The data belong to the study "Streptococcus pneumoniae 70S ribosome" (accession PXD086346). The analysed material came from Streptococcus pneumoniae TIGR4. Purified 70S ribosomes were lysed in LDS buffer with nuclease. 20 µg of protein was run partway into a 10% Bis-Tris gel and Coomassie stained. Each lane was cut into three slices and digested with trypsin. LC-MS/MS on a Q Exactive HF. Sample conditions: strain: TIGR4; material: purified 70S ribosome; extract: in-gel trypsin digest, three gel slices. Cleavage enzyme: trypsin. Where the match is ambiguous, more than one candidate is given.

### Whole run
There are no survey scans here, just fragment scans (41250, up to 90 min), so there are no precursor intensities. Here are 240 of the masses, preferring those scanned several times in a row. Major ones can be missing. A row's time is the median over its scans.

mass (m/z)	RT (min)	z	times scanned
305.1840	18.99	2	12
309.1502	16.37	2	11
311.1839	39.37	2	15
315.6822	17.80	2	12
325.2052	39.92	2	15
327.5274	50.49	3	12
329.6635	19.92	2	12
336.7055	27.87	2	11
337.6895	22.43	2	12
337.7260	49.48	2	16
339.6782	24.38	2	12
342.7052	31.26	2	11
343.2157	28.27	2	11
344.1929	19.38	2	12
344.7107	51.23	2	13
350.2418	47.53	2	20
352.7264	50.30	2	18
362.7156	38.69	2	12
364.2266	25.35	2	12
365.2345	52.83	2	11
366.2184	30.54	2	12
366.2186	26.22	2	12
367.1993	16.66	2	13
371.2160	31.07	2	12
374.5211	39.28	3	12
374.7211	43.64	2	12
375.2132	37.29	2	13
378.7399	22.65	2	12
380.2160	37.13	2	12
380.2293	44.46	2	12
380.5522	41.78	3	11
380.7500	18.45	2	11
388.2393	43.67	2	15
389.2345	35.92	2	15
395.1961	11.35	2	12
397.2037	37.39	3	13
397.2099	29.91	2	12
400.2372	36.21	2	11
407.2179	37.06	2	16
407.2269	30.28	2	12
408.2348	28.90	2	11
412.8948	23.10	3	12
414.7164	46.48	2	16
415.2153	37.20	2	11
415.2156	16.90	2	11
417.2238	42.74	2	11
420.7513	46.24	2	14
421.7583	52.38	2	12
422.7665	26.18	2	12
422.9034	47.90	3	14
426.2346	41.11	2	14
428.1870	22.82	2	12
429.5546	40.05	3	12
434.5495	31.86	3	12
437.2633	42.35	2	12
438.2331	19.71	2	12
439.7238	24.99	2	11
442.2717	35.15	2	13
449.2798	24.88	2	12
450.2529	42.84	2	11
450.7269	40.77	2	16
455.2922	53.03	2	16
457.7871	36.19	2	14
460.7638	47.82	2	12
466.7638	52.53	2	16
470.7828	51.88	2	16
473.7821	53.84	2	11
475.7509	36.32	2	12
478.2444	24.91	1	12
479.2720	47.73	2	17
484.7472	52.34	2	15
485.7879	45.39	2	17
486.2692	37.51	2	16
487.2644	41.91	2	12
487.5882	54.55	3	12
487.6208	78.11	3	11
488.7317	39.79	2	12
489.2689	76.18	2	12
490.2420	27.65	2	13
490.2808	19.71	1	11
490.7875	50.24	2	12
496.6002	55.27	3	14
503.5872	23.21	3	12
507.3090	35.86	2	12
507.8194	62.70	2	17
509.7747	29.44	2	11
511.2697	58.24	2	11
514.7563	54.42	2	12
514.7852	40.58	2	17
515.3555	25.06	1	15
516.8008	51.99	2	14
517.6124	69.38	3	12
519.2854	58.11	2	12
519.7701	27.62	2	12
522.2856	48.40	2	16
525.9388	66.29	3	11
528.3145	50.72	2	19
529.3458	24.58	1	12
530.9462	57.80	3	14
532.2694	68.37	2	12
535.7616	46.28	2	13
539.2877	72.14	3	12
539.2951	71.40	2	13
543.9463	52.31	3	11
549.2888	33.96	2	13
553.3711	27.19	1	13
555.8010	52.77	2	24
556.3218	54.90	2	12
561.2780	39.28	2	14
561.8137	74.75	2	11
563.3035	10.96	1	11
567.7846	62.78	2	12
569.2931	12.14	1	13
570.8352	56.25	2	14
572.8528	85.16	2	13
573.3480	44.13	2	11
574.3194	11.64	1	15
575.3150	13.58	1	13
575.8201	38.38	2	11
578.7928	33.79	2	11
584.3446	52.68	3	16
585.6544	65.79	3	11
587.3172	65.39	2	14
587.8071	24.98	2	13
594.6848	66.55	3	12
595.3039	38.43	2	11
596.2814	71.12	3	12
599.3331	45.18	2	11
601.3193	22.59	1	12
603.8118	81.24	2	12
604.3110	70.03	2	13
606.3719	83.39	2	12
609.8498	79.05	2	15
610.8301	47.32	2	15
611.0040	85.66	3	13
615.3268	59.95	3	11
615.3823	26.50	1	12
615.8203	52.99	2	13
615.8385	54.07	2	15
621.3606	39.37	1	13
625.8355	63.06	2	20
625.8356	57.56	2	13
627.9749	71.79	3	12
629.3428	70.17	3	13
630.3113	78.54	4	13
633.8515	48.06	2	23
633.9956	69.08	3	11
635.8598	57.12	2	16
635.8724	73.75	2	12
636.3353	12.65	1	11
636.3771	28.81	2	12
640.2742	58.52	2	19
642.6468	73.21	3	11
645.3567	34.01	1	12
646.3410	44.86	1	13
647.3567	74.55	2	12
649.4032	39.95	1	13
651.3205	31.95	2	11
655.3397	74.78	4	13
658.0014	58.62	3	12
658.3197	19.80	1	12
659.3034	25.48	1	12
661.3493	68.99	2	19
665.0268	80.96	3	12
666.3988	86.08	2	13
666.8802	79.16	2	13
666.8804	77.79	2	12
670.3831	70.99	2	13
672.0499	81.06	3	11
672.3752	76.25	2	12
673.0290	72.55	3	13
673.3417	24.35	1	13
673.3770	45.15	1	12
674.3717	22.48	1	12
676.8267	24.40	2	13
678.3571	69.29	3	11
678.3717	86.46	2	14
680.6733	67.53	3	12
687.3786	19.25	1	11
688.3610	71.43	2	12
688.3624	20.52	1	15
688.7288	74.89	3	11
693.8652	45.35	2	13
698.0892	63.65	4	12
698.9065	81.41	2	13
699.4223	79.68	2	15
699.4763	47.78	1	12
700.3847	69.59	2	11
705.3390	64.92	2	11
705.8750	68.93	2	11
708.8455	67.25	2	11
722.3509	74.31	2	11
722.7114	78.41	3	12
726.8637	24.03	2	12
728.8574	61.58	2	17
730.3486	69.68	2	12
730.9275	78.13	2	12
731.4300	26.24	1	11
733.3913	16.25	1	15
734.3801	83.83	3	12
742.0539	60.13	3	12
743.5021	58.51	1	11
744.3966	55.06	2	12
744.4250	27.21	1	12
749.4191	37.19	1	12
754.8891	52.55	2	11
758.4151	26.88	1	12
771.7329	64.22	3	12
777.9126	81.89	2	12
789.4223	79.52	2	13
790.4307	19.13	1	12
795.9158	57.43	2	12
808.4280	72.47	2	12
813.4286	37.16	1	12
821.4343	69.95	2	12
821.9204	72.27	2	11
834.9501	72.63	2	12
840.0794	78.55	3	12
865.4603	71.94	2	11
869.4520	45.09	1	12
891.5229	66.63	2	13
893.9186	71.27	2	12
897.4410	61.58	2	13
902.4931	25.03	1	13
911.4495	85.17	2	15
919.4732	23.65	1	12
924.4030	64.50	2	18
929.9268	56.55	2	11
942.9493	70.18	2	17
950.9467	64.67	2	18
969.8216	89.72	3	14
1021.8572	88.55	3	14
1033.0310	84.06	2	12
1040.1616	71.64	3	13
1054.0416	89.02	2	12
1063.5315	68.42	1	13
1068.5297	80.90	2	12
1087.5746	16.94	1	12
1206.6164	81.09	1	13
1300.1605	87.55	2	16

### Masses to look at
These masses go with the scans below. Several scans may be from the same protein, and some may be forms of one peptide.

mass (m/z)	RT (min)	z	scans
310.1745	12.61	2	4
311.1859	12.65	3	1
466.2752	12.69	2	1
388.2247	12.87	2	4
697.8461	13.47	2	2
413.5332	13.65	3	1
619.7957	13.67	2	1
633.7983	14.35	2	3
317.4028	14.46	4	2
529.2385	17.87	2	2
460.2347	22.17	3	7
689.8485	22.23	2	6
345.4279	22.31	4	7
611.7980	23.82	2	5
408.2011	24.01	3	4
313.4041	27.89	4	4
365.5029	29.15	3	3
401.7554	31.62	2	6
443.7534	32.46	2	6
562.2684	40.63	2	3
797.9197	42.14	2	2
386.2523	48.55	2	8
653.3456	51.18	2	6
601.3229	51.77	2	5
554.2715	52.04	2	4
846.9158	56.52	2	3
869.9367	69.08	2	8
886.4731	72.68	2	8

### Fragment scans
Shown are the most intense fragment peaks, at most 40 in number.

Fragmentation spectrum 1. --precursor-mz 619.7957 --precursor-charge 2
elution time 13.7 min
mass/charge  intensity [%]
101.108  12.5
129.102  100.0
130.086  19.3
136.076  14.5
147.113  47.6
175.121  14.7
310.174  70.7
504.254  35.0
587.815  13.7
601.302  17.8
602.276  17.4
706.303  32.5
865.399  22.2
Fragment annotation:
147.113: y1
310.174: y2
706.303: y6
129.102: y1-H2O
130.086: y1-NH3
101.108: a1
136.076: Y immonium
Best candidate: KASM(+15.99)VHSGDYK
Est. probability: 90%
Alternative assignments: -

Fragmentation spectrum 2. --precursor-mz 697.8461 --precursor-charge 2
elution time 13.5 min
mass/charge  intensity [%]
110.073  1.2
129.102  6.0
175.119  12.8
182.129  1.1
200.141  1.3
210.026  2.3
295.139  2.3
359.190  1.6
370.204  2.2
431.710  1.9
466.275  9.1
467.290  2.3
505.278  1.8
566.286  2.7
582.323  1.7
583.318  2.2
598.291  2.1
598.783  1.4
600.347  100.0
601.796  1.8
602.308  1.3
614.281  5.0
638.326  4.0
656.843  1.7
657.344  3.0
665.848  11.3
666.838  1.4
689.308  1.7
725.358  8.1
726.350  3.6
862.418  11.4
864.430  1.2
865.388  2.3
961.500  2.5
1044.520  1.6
Fragment annotation:
175.119: y1
466.275: y3
638.326: y5
725.358: y6
862.418: y7
431.710: y7++
961.500: y8
598.291: y10++
200.141: b2
1044.520: y9-CH4SO
182.129: b2-H2O
601.796: b11-H2O++
665.848: parent-CH4SO++
110.073: H immonium
Best candidate: KASM(+15.99)VHSGDYKR
Est. probability: 99%
Alternative assignments: -

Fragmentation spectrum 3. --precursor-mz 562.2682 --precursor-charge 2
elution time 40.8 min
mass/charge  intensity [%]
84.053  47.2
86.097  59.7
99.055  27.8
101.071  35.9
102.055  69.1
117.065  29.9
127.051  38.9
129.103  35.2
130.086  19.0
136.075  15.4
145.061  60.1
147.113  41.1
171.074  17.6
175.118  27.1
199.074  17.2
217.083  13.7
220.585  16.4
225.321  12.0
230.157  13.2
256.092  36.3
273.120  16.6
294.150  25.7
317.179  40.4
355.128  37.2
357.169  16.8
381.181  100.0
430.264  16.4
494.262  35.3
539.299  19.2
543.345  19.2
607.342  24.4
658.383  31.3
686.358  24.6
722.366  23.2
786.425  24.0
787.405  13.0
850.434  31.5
Fragment annotation:
147.113: y1
294.150: y2
381.181: y3
494.262: y4
607.342: y5
722.366: y6
850.434: y8
145.061: b2
129.103: y1-H2O
130.086: y1-NH3
317.179: y3-CH4SO
430.264: y4-CH4SO
127.051: b2-H2O
256.092: b3-H2O
117.065: a2
217.083: int. SE
86.097: L/I immonium
102.055: E immonium
Best candidate: GSEGADLISM(+15.99)K
Est. probability: 99%
Alternative assignments: -

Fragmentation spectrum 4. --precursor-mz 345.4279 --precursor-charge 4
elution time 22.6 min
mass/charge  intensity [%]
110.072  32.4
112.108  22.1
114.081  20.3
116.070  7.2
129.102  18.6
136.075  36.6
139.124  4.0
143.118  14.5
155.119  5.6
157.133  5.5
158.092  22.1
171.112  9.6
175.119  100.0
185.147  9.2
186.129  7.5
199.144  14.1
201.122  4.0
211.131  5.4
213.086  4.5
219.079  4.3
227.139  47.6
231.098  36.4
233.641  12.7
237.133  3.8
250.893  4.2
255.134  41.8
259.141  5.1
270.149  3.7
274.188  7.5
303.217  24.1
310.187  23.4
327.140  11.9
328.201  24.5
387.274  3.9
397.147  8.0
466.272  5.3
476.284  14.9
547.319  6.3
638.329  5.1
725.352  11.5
Relative to scan 2, the neutral mass is about 16.00 Da lighter. The peaks in common include scan 2's y1, y3, y5 and y6.
Fragment annotation:
175.119: y1
303.217: y2
466.272: y3
233.641: y3++
638.329: y5
725.352: y6
259.141: b5++
158.092: y1-NH3
270.149: b3-NH3
397.147: int. HSGD
110.072: H immonium
136.075: Y immonium
Best candidate: KASMVHSGDYKR
Est. probability: 99%
Alternative assignments: -

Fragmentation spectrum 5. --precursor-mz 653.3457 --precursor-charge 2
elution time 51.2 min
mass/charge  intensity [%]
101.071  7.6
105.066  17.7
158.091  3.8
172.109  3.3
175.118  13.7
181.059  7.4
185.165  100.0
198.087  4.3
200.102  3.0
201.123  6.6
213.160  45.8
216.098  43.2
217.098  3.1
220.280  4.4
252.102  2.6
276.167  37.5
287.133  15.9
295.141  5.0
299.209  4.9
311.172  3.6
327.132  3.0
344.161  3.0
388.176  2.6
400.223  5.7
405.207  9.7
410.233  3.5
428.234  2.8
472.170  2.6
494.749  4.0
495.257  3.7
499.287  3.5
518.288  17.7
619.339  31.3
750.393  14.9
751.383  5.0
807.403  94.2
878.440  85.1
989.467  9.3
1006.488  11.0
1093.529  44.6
Fragment annotation:
175.118: y1
276.167: y2
405.207: y3
518.288: y4
619.339: y5
807.403: y7
878.440: y8
1006.488: y9
1093.529: y10
213.160: b2
499.287: b5
158.091: y1-NH3
388.176: y3-NH3
989.467: y9-NH3
494.749: y9-H2O++
410.233: b4-H2O
185.165: a2
172.109: int. QA-CO
198.087: int. SQ-H2O
200.102: int. QA
201.123: int. LS
216.098: int. SQ
287.133: int. SQA
101.071: Q immonium
Best candidate: VLSQAGMTLETR
Est. probability: 99%
Alternative assignments: -

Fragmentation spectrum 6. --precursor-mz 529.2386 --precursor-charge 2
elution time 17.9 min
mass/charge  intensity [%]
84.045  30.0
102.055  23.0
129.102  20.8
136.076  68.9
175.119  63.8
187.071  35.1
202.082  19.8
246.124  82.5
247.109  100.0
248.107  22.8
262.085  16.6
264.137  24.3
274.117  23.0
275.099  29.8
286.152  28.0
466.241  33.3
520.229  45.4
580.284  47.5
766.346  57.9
Fragment annotation:
175.119: y1
466.241: y3
580.284: y4
766.346: y6
286.152: y2-NH3
274.117: b2-H2O
275.099: b2-NH3
264.137: a2
520.229: parent-H2O++
187.071: int. GE
84.045: E-H2O immonium
102.055: E immonium
136.076: Y immonium
Best candidate: QYGENYQR
Est. probability: 98%
Alternative assignments: -

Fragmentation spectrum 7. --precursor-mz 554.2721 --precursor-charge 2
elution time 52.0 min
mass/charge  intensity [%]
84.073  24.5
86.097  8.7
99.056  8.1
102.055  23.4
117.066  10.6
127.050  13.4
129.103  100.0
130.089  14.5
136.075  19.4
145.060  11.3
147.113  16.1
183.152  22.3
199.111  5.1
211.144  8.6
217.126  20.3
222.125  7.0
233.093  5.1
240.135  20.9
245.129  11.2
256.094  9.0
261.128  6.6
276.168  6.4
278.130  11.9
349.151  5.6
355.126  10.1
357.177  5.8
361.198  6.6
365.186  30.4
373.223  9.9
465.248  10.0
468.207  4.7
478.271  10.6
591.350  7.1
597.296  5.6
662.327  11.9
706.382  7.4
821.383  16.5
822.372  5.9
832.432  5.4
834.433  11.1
Relative to scan 3, this peptide measures about 15.99 Da lighter. The peaks in common include scan 3's b2 and y1. Moved by the same mass: scan 3's y3 to 365.186, y4 to 478.271, y5 to 591.350, y6 to 706.382, y8 to 834.433.
Fragment annotation:
147.113: y1
365.186: y3
478.271: y4
591.350: y5
706.382: y6
834.433: y8
145.060: b2
129.103: y1-H2O
261.128: y2-NH3
127.050: b2-H2O
256.094: b3-H2O
117.066: a2
357.177: int. GADL
86.097: L/I immonium
102.055: E immonium
Best candidate: GSEGADLISMK
Est. probability: 99%
Alternative assignments: -

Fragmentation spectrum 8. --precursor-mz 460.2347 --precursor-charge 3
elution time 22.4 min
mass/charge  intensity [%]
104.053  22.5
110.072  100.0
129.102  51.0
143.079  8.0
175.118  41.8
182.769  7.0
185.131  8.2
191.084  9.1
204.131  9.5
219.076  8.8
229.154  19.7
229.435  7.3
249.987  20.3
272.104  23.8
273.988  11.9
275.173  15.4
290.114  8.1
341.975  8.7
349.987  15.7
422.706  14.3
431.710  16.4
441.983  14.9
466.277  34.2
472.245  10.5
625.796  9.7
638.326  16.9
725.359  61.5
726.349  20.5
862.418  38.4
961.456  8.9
Same neutral mass as scan 4, in a different charge state and at about the same time. Shared peaks include scan 4's y1, y3, y5 and y6.
Fragment annotation:
175.118: y1
466.277: y3
638.326: y5
725.359: y6
862.418: y7
431.710: y7++
625.796: y11++
422.706: y7-H2O++
472.245: y8-H2O++
272.104: int. ASM-H2O
290.114: int. ASM
104.053: M immonium
110.072: H immonium
Best candidate: KASMVHSGDYKR
Est. probability: 99%
Alternative assignments: -

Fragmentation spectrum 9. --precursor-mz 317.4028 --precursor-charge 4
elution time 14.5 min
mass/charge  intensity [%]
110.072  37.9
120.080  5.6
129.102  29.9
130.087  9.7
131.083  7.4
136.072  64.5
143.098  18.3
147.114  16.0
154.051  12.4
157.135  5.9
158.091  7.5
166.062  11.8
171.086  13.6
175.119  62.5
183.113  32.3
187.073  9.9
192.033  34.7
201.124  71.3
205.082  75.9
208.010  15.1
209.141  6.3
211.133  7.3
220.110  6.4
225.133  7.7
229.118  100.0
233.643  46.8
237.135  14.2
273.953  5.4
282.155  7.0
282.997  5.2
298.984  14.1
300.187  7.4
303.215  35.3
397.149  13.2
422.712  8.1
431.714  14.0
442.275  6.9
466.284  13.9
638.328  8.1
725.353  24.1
Compared with scan 2, this peptide measures about 128.10 Da lighter. The peaks in common include that scan's y1, y5, y6 and y7++.
Fragment annotation:
175.119: y1
303.215: y2
233.643: y3++
638.328: y5
725.353: y6
431.714: y7++
158.091: y1-NH3
422.712: y7-H2O++
131.083: a2
397.149: int. HSGD
110.072: H immonium
Best candidate: ASM(+15.99)VHSGDYKR
Est. probability: 99%
Alternative assignments: -

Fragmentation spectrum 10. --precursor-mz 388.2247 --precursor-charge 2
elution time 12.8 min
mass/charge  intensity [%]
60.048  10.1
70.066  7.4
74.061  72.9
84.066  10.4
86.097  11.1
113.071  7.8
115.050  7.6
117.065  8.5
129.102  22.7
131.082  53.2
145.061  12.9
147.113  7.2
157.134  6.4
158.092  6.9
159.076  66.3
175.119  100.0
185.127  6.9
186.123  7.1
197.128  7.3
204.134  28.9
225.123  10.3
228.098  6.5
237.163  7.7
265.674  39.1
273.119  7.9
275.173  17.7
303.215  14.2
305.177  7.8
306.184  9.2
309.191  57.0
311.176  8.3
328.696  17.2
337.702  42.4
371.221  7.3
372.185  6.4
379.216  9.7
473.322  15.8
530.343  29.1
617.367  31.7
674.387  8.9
Fragment annotation:
175.119: y1
303.215: y2
473.322: y4
237.163: y4++
530.343: y5
265.674: y5++
617.367: y6
309.191: y6++
674.387: y7
337.702: y7++
159.076: b2
158.092: y1-NH3
328.696: y7-H2O++
228.098: b3-H2O
74.061: a1
131.082: a2
379.216: parent-H2O++
115.050: int. GG
117.065: int. GS-CO
145.061: int. GS
86.097: L/I immonium
Best candidate: TGSGGLKR
Est. probability: 99%
Alternative assignments: -

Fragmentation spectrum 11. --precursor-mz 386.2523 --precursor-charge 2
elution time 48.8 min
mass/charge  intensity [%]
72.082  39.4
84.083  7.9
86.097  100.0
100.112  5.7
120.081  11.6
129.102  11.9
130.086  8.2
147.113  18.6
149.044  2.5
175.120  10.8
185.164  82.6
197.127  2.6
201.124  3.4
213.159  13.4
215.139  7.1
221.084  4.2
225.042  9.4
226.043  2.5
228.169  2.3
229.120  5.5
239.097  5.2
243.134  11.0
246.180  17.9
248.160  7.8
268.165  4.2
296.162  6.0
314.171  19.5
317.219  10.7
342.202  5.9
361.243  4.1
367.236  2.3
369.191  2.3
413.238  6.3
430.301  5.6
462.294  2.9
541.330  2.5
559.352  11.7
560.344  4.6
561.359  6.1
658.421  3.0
Fragment annotation:
147.113: y1
246.180: y2
317.219: y3
430.301: y4
559.352: y5
658.421: y6
213.159: b2
342.202: b3
129.102: y1-H2O
130.086: y1-NH3
228.169: y2-H2O
541.330: y5-H2O
185.164: a2
201.124: int. VE-CO
215.139: int. EL-CO
229.120: int. VE
243.134: int. EL
296.162: int. ELA-H2O
314.171: int. ELA
413.238: int. VELA
72.082: V immonium
86.097: L/I immonium
Best candidate: LVELAVK
Est. probability: 99%
Alternative assignments: -

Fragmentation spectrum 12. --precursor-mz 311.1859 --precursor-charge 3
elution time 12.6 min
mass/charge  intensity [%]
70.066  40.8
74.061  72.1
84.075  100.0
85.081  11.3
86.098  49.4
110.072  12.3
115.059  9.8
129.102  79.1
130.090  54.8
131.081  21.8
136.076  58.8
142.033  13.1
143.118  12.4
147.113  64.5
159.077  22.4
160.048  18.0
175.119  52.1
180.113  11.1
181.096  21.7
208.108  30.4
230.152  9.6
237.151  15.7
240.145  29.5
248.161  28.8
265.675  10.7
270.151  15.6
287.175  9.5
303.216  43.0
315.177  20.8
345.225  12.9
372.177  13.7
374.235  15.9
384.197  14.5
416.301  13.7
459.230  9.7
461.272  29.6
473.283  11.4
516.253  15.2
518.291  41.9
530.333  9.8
Relative to scan 10, this peptide measures about 156.10 Da heavier. Recurring here: scan 10's y1, y2, y5 and y5++. Moved by the same mass: scan 10's b2 to 315.177 (b3 here).
Fragment annotation:
175.119: y1
303.216: y2
416.301: y3
530.333: y5
265.675: y5++
315.177: b3
459.230: b5
516.253: b6
240.145: b2-H2O
384.197: b4-H2O
74.061: T immonium
86.098: L/I immonium
Best candidate: RTGSGGLKR
Est. probability: 99%
Alternative assignments: -

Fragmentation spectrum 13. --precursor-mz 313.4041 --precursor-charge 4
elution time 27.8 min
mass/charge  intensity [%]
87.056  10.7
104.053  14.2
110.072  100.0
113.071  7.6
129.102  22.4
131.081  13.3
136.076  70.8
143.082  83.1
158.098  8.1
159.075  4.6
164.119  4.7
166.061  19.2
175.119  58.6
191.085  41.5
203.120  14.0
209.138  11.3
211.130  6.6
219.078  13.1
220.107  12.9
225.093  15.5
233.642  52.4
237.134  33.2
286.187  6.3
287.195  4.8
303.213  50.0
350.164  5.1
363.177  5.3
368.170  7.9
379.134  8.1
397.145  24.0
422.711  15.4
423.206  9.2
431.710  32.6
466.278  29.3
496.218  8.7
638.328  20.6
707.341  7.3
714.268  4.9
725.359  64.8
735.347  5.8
Relative to scan 9, this peptide measures about 15.99 Da lighter. Shared peaks include scan 9's y1, y2, y3++, y5, y6 and y7++.
Fragment annotation:
175.119: y1
303.213: y2
466.278: y3
233.642: y3++
638.328: y5
725.359: y6
363.177: y6++
431.710: y7++
159.075: b2
286.187: y2-NH3
707.341: y6-H2O
422.711: y7-H2O++
423.206: y7-NH3++
131.081: a2
191.085: int. SM-CO
209.138: int. VH-CO
219.078: int. SM
237.134: int. VH
397.145: int. HSGD
104.053: M immonium
110.072: H immonium
136.076: Y immonium
Best candidate: ASMVHSGDYKR
Est. probability: 99%
Alternative assignments: -

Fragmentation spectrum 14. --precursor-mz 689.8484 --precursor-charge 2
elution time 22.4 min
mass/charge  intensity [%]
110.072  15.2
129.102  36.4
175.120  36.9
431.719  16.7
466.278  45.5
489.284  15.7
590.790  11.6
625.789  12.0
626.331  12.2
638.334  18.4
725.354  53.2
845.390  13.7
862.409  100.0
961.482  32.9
The same neutral mass as scan 8, at another charge and at about the same time. The peaks in common include that scan's y1, y3, y5, y6, y7, y7++ and y11++.
Fragment annotation:
175.120: y1
466.278: y3
638.334: y5
725.354: y6
862.409: y7
431.719: y7++
961.482: y8
625.789: y11++
845.390: y7-NH3
110.072: H immonium
Best candidate: KASMVHSGDYKR
Est. probability: 99%
Alternative assignments: -

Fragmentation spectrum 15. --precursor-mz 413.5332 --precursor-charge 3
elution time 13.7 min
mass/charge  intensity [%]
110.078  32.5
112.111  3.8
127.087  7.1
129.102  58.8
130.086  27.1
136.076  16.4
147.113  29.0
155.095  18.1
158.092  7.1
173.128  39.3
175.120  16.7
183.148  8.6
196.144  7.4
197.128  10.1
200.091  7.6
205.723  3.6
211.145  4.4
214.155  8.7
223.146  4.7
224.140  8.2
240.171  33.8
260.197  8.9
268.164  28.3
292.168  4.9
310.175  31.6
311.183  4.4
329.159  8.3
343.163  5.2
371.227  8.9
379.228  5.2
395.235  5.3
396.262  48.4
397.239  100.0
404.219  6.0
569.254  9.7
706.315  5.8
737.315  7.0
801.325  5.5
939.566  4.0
Same neutral mass as scan 1, at another charge and at about the same time. Shared peaks include scan 1's y1, y2 and y6.
Fragment annotation:
147.113: y1
310.175: y2
569.254: y5
706.315: y6
129.102: y1-H2O
130.086: y1-NH3
292.168: y2-H2O
136.076: Y immonium
Best candidate: KASM(+15.99)VHSGDYK
Est. probability: 90%
Alternative assignments: -

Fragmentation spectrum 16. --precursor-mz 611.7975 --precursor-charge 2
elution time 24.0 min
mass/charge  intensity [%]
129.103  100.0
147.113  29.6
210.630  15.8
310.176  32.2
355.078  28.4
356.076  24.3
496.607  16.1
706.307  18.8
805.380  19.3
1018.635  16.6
Compared with scan 1, this peptide measures about 16.00 Da lighter. Recurring here: scan 1's y1, y2 and y6.
Fragment annotation:
147.113: y1
310.176: y2
706.307: y6
805.380: y7
129.103: y1-H2O
Best candidate: KASMVHSGDYK
Est. probability: 90%
Alternative assignments: -

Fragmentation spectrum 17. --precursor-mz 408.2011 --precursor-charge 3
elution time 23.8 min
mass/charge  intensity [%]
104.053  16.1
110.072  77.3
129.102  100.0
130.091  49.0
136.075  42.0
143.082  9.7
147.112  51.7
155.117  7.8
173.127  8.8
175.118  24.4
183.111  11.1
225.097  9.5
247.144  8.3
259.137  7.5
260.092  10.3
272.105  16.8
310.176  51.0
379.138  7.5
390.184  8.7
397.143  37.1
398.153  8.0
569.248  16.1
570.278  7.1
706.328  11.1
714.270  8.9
Compared with scan 15, this peptide measures about 16.00 Da lighter. Shared peaks include that scan's y1, y2, y5 and y6.
Fragment annotation:
147.112: y1
310.176: y2
569.248: y5
706.328: y6
129.102: y1-H2O
183.111: b2-NH3
225.097: int. HS
104.053: M immonium
110.072: H immonium
136.075: Y immonium
Best candidate: KASMVHSGDYK
Est. probability: 90%
Alternative assignments: -

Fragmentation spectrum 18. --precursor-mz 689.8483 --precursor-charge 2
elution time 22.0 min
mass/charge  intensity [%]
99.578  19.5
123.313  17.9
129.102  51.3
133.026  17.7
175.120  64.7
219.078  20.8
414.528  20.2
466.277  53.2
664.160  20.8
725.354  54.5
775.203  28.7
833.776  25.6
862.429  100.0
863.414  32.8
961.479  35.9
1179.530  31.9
Same precursor as scan 14 and at about the same time. Shared peaks include scan 14's y1, y3, y6, y7 and y8.
Fragment annotation:
175.120: y1
466.277: y3
725.354: y6
862.429: y7
961.479: y8
219.078: int. SM
Best candidate: KASMVHSGDYKR
Est. probability: 90%
Alternative assignments: -

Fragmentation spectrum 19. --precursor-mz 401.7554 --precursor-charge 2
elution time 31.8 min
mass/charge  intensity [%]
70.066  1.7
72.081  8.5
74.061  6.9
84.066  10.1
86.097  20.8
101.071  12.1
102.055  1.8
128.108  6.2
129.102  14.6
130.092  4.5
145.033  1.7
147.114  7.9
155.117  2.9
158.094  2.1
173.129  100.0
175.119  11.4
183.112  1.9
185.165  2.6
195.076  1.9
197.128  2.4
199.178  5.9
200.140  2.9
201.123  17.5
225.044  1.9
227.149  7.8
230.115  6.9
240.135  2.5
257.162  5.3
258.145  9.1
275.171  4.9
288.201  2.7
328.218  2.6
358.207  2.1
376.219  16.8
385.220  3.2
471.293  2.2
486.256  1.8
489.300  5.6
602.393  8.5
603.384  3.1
Fragment annotation:
147.114: y1
275.171: y2
376.219: y3
489.300: y4
602.393: y5
201.123: b2
129.102: y1-H2O
257.162: y2-H2O
258.145: y2-NH3
358.207: y3-H2O
471.293: y4-H2O
183.112: b2-H2O
74.061: a1
173.129: a2
230.115: int. TQ
72.081: V immonium
86.097: L/I immonium
101.071: Q immonium
Best candidate: TVILTQK
Est. probability: 98%
Alternative assignments: -

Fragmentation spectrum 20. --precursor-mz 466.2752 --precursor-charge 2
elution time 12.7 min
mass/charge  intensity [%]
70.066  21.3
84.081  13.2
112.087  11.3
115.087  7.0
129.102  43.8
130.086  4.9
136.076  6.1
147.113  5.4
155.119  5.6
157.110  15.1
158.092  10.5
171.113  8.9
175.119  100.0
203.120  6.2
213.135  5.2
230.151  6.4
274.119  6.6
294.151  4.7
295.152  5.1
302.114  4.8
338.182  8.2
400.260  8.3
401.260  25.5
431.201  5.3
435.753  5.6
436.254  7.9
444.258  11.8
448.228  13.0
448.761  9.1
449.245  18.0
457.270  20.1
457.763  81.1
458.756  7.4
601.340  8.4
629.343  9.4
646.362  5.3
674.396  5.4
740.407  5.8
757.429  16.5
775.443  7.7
Fragment annotation:
175.119: y1
674.396: y7
775.443: y8
629.343: b7
757.429: b8
157.110: y1-H2O
158.092: y1-NH3
740.407: b8-NH3
601.340: a7
457.270: parent-H2O++
457.763: parent-NH3++
171.113: int. GL
84.081: K-NH3 immonium
112.087: R-NH3 immonium
Best candidate: RTGSGGLKR
Est. probability: 98%
Alternative assignments: -

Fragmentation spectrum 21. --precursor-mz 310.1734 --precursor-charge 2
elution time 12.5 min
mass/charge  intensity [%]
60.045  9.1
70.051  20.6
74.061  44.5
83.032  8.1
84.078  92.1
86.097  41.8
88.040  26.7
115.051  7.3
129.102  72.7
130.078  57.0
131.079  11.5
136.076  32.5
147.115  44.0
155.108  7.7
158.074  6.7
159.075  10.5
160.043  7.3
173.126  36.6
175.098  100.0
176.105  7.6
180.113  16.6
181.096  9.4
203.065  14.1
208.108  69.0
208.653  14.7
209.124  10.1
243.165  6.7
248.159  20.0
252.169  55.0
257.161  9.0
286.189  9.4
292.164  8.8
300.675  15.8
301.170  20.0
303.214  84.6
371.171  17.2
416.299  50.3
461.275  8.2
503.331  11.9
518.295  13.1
Fragment annotation:
147.115: y1
461.275: y5
518.295: y6
159.075: b2
129.102: y1-H2O
243.165: y2-NH3
74.061: a1
301.170: parent-H2O++
60.045: S immonium
86.097: L/I immonium
Best candidate: TGSGGLK
Est. probability: 45%
Alternative assignments: -

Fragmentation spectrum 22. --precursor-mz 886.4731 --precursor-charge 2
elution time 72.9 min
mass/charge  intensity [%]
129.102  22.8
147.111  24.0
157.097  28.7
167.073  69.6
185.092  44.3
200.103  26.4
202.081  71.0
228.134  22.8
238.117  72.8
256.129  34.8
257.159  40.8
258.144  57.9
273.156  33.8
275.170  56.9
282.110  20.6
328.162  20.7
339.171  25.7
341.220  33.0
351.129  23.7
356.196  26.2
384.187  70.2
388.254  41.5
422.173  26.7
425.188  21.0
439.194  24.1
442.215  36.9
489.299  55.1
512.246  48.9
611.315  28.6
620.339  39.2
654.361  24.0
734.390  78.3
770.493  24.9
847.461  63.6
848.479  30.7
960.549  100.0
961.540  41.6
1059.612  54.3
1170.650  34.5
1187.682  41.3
Fragment annotation:
147.111: y1
275.170: y2
388.254: y3
489.299: y4
620.339: y5
734.390: y6
847.461: y7
960.549: y8
1059.612: y9
1187.682: y10
202.081: b2
129.102: y1-H2O
257.159: y2-H2O
258.144: y2-NH3
1170.650: y10-NH3
282.110: b3-NH3
439.194: b5-H2O
157.097: int. PS-CO
185.092: int. PS
200.103: int. AQ
228.134: int. QV
238.117: int. PSA-H2O
256.129: int. PSA
328.162: int. AQQ
384.187: int. PSAQ
512.246: int. PSAQQ
611.315: int. PSAQQV
Best candidate: SNPSAQQVLLNMTIQK
Est. probability: 99%
Alternative assignments: -

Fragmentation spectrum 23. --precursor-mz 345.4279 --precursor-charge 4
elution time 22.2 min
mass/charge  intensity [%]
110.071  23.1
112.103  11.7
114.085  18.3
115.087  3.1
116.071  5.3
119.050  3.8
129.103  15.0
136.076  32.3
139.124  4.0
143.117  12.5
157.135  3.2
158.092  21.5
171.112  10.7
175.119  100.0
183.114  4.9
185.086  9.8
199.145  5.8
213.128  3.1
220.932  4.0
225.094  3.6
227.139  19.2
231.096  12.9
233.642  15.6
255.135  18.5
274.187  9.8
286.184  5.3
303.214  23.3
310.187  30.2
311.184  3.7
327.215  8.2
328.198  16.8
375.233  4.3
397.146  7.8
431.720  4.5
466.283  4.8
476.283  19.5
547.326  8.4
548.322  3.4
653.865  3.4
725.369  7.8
Same precursor as scan 4 and at about the same time. Shared peaks include scan 4's y1, y2, y3, y3++ and y6.
Fragment annotation:
175.119: y1
303.214: y2
466.283: y3
233.642: y3++
725.369: y6
431.720: y7++
158.092: y1-NH3
286.184: y2-NH3
183.114: b2-NH3
397.146: int. HSGD
110.071: H immonium
136.076: Y immonium
Best candidate: KASMVHSGDYKR
Est. probability: 90%
Alternative assignments: -

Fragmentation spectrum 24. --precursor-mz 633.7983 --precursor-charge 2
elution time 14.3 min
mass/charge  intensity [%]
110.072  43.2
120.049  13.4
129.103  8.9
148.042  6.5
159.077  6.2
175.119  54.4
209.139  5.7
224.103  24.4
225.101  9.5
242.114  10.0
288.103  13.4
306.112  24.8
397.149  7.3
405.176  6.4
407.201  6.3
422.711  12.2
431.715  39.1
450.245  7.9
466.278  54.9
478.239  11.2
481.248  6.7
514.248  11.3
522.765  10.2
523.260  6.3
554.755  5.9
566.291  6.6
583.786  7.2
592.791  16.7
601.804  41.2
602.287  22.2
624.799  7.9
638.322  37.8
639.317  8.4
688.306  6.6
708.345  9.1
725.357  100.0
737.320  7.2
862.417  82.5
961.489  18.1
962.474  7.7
Same neutral mass as scan 9, in a different charge state and at about the same time. Recurring here: scan 9's y1, y5, y6 and y7++.
Fragment annotation:
175.119: y1
466.278: y3
638.322: y5
725.357: y6
862.417: y7
431.715: y7++
961.489: y8
481.248: y8++
159.077: b2
306.112: b3
405.176: b4
422.711: y7-H2O++
242.114: b3-CH4SO
288.103: b3-H2O
478.239: b5-CH4SO
737.320: b8-CH4SO
601.804: parent-CH4SO++
624.799: parent-H2O++
397.149: int. HSGD
110.072: H immonium
Best candidate: ASM(+15.99)VHSGDYKR
Est. probability: 99%
Alternative assignments: -

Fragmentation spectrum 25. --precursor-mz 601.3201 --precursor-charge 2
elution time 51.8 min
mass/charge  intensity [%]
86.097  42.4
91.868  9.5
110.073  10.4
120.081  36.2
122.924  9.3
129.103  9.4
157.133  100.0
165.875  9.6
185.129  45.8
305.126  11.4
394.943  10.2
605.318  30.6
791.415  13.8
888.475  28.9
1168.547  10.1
Fragment annotation:
605.318: y5
791.415: y7
888.475: y8
185.129: b2
129.103: y1-H2O
157.133: a2
86.097: L/I immonium
Best candidate: AIEPSVTELDK
Est. probability: 90%
Alternative assignments: -

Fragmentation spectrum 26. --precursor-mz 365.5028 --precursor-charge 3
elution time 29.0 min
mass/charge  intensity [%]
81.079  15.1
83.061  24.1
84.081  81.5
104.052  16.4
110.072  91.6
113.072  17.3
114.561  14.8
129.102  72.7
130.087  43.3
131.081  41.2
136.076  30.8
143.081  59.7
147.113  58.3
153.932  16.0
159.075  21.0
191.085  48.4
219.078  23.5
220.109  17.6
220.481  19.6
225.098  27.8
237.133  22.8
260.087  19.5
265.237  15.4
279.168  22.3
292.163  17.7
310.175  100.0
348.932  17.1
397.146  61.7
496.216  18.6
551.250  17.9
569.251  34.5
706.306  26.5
Compared with scan 16, the neutral mass is about 128.09 Da lighter. Recurring here: that scan's y1, y2 and y6.
Fragment annotation:
147.113: y1
310.175: y2
569.251: y5
706.306: y6
159.075: b2
129.102: y1-H2O
130.087: y1-NH3
292.163: y2-H2O
551.250: y5-H2O
131.081: a2
191.085: int. SM-CO
219.078: int. SM
225.098: int. HS
237.133: int. VH
260.087: int. SGD
397.146: int. HSGD
84.081: K-NH3 immonium
104.052: M immonium
110.072: H immonium
136.076: Y immonium
Best candidate: ASMVHSGDYK
Est. probability: 99%
Alternative assignments: -

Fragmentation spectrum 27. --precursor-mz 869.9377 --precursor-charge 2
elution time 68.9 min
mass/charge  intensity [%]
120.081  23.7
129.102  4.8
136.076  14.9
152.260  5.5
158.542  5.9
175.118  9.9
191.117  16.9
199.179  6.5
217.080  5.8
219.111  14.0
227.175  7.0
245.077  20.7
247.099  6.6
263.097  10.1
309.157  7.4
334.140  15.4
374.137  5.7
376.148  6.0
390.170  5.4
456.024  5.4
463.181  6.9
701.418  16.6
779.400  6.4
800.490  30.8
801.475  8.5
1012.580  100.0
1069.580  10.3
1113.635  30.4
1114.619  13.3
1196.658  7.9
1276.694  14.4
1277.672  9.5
Fragment annotation:
175.118: y1
701.418: y6
800.490: y7
1012.580: y9
1113.635: y10
1276.694: y11
219.111: b2
334.140: b3
463.181: b4
191.117: a2
199.179: int. II-CO
217.080: int. DE-CO
227.175: int. II
245.077: int. DE
120.081: F immonium
136.076: Y immonium
Best candidate: AFDEYTPDVTAQIIR
Est. probability: 99%
Alternative assignments: -

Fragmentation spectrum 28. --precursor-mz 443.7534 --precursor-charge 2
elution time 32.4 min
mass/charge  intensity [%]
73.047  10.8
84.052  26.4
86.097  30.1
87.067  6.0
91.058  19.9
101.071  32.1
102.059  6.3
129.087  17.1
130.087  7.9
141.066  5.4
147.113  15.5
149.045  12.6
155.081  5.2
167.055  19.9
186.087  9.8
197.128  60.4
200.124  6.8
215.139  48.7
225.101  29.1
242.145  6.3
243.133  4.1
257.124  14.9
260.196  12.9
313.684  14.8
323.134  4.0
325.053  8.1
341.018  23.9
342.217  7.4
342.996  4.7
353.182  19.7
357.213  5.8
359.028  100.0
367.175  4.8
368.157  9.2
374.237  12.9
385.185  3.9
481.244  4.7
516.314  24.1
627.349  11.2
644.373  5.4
Fragment annotation:
147.113: y1
260.196: y2
374.237: y3
516.314: y5
644.373: y6
243.133: b2
130.087: y1-NH3
357.213: y3-NH3
627.349: y6-NH3
353.182: b3-H2O
215.139: a2
257.124: int. AAN
385.185: int. QAAN
86.097: L/I immonium
101.071: Q immonium
Best candidate: ELQAANIK
Est. probability: 99%
Alternative assignments: -

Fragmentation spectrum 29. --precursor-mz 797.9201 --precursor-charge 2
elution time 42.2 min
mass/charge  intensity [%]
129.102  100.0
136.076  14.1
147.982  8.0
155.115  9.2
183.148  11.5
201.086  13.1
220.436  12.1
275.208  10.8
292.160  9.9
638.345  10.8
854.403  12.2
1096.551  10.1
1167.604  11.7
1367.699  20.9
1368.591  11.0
Fragment annotation:
275.208: y2
638.345: y5
1096.551: y9
1167.604: y10
129.102: y1-H2O
136.076: Y immonium
Best candidate: KVAEAELTDEAYKK
Est. probability: 90%
Alternative assignments: -

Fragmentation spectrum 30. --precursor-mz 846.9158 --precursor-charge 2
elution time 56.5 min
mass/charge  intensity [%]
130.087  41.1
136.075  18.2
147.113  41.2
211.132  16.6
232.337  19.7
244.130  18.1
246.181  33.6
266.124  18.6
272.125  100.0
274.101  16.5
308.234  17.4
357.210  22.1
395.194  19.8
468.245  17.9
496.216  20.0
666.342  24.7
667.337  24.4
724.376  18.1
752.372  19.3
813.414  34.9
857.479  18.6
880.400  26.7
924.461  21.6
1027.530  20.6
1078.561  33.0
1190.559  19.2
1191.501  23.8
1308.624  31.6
Fragment annotation:
147.113: y1
246.181: y2
666.342: y5
813.414: y6
1308.624: y10
272.125: b3
1190.559: b10
130.087: y1-NH3
357.210: y3-NH3
468.245: b5-H2O
244.130: a3
266.124: int. HQ
496.216: int. TEHQ
136.075: Y immonium
Best candidate: GDVITEHQFYEQVK
Est. probability: 99%
Alternative assignments: -

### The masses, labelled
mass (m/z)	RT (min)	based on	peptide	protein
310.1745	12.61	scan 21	TGSGGLK (only a guess)	rpmI, if the peptide is right
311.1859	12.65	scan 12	RTGSGGLKR	rpmI
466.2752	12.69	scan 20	RTGSGGLKR	rpmI
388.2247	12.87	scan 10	TGSGGLKR	rpmI
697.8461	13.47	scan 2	KASM(+15.99)VHSGDYKR	rpmI
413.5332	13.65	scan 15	KASM(+15.99)VHSGDYK	rpmI
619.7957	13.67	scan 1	KASM(+15.99)VHSGDYK	rpmI
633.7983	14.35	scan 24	ASM(+15.99)VHSGDYKR	rpmI
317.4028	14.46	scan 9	ASM(+15.99)VHSGDYKR	rpmI
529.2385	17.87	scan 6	QYGENYQR	prsA
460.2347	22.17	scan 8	KASMVHSGDYKR	rpmI
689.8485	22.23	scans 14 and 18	KASMVHSGDYKR	rpmI
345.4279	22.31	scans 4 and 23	KASMVHSGDYKR	rpmI
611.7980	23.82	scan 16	KASMVHSGDYK	rpmI
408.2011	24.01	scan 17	KASMVHSGDYK	rpmI
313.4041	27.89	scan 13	ASMVHSGDYKR	rpmI
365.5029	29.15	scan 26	ASMVHSGDYK	rpmI
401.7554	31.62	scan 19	TVILTQK	prsA
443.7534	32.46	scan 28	ELQAANIK	prsA
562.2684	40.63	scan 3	GSEGADLISM(+15.99)K	prsA
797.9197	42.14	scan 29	KVAEAELTDEAYKK	prsA
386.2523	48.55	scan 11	LVELAVK	prsA
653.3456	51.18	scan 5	VLSQAGMTLETR	prsA
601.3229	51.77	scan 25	AIEPSVTELDK	uppP
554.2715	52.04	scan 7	GSEGADLISMK	prsA
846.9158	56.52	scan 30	GDVITEHQFYEQVK	prsA
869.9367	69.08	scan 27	AFDEYTPDVTAQIIR	prsA
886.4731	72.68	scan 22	SNPSAQQVLLNMTIQK	prsA

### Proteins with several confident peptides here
- Scans 1, 2, 4, 8, 9, 10, 12, 13, 14, 15, 16, 17, 18, 20, 23, 24 and 26: 6 peptides of Large ribosomal subunit protein bL35 (rpmI, P66278). These scans cover residues 16-24 and 46-57 of its 66 residues. Scan 21 may belong here too.
- Scans 3, 5, 6, 7, 11, 19, 22, 27, 28, 29 and 30: 10 peptides of Foldase protein PrsA (prsA, Q97R51). These scans cover residues 24-64, 89-108, 117-152, 258-264 and 278-285 of its 313 residues.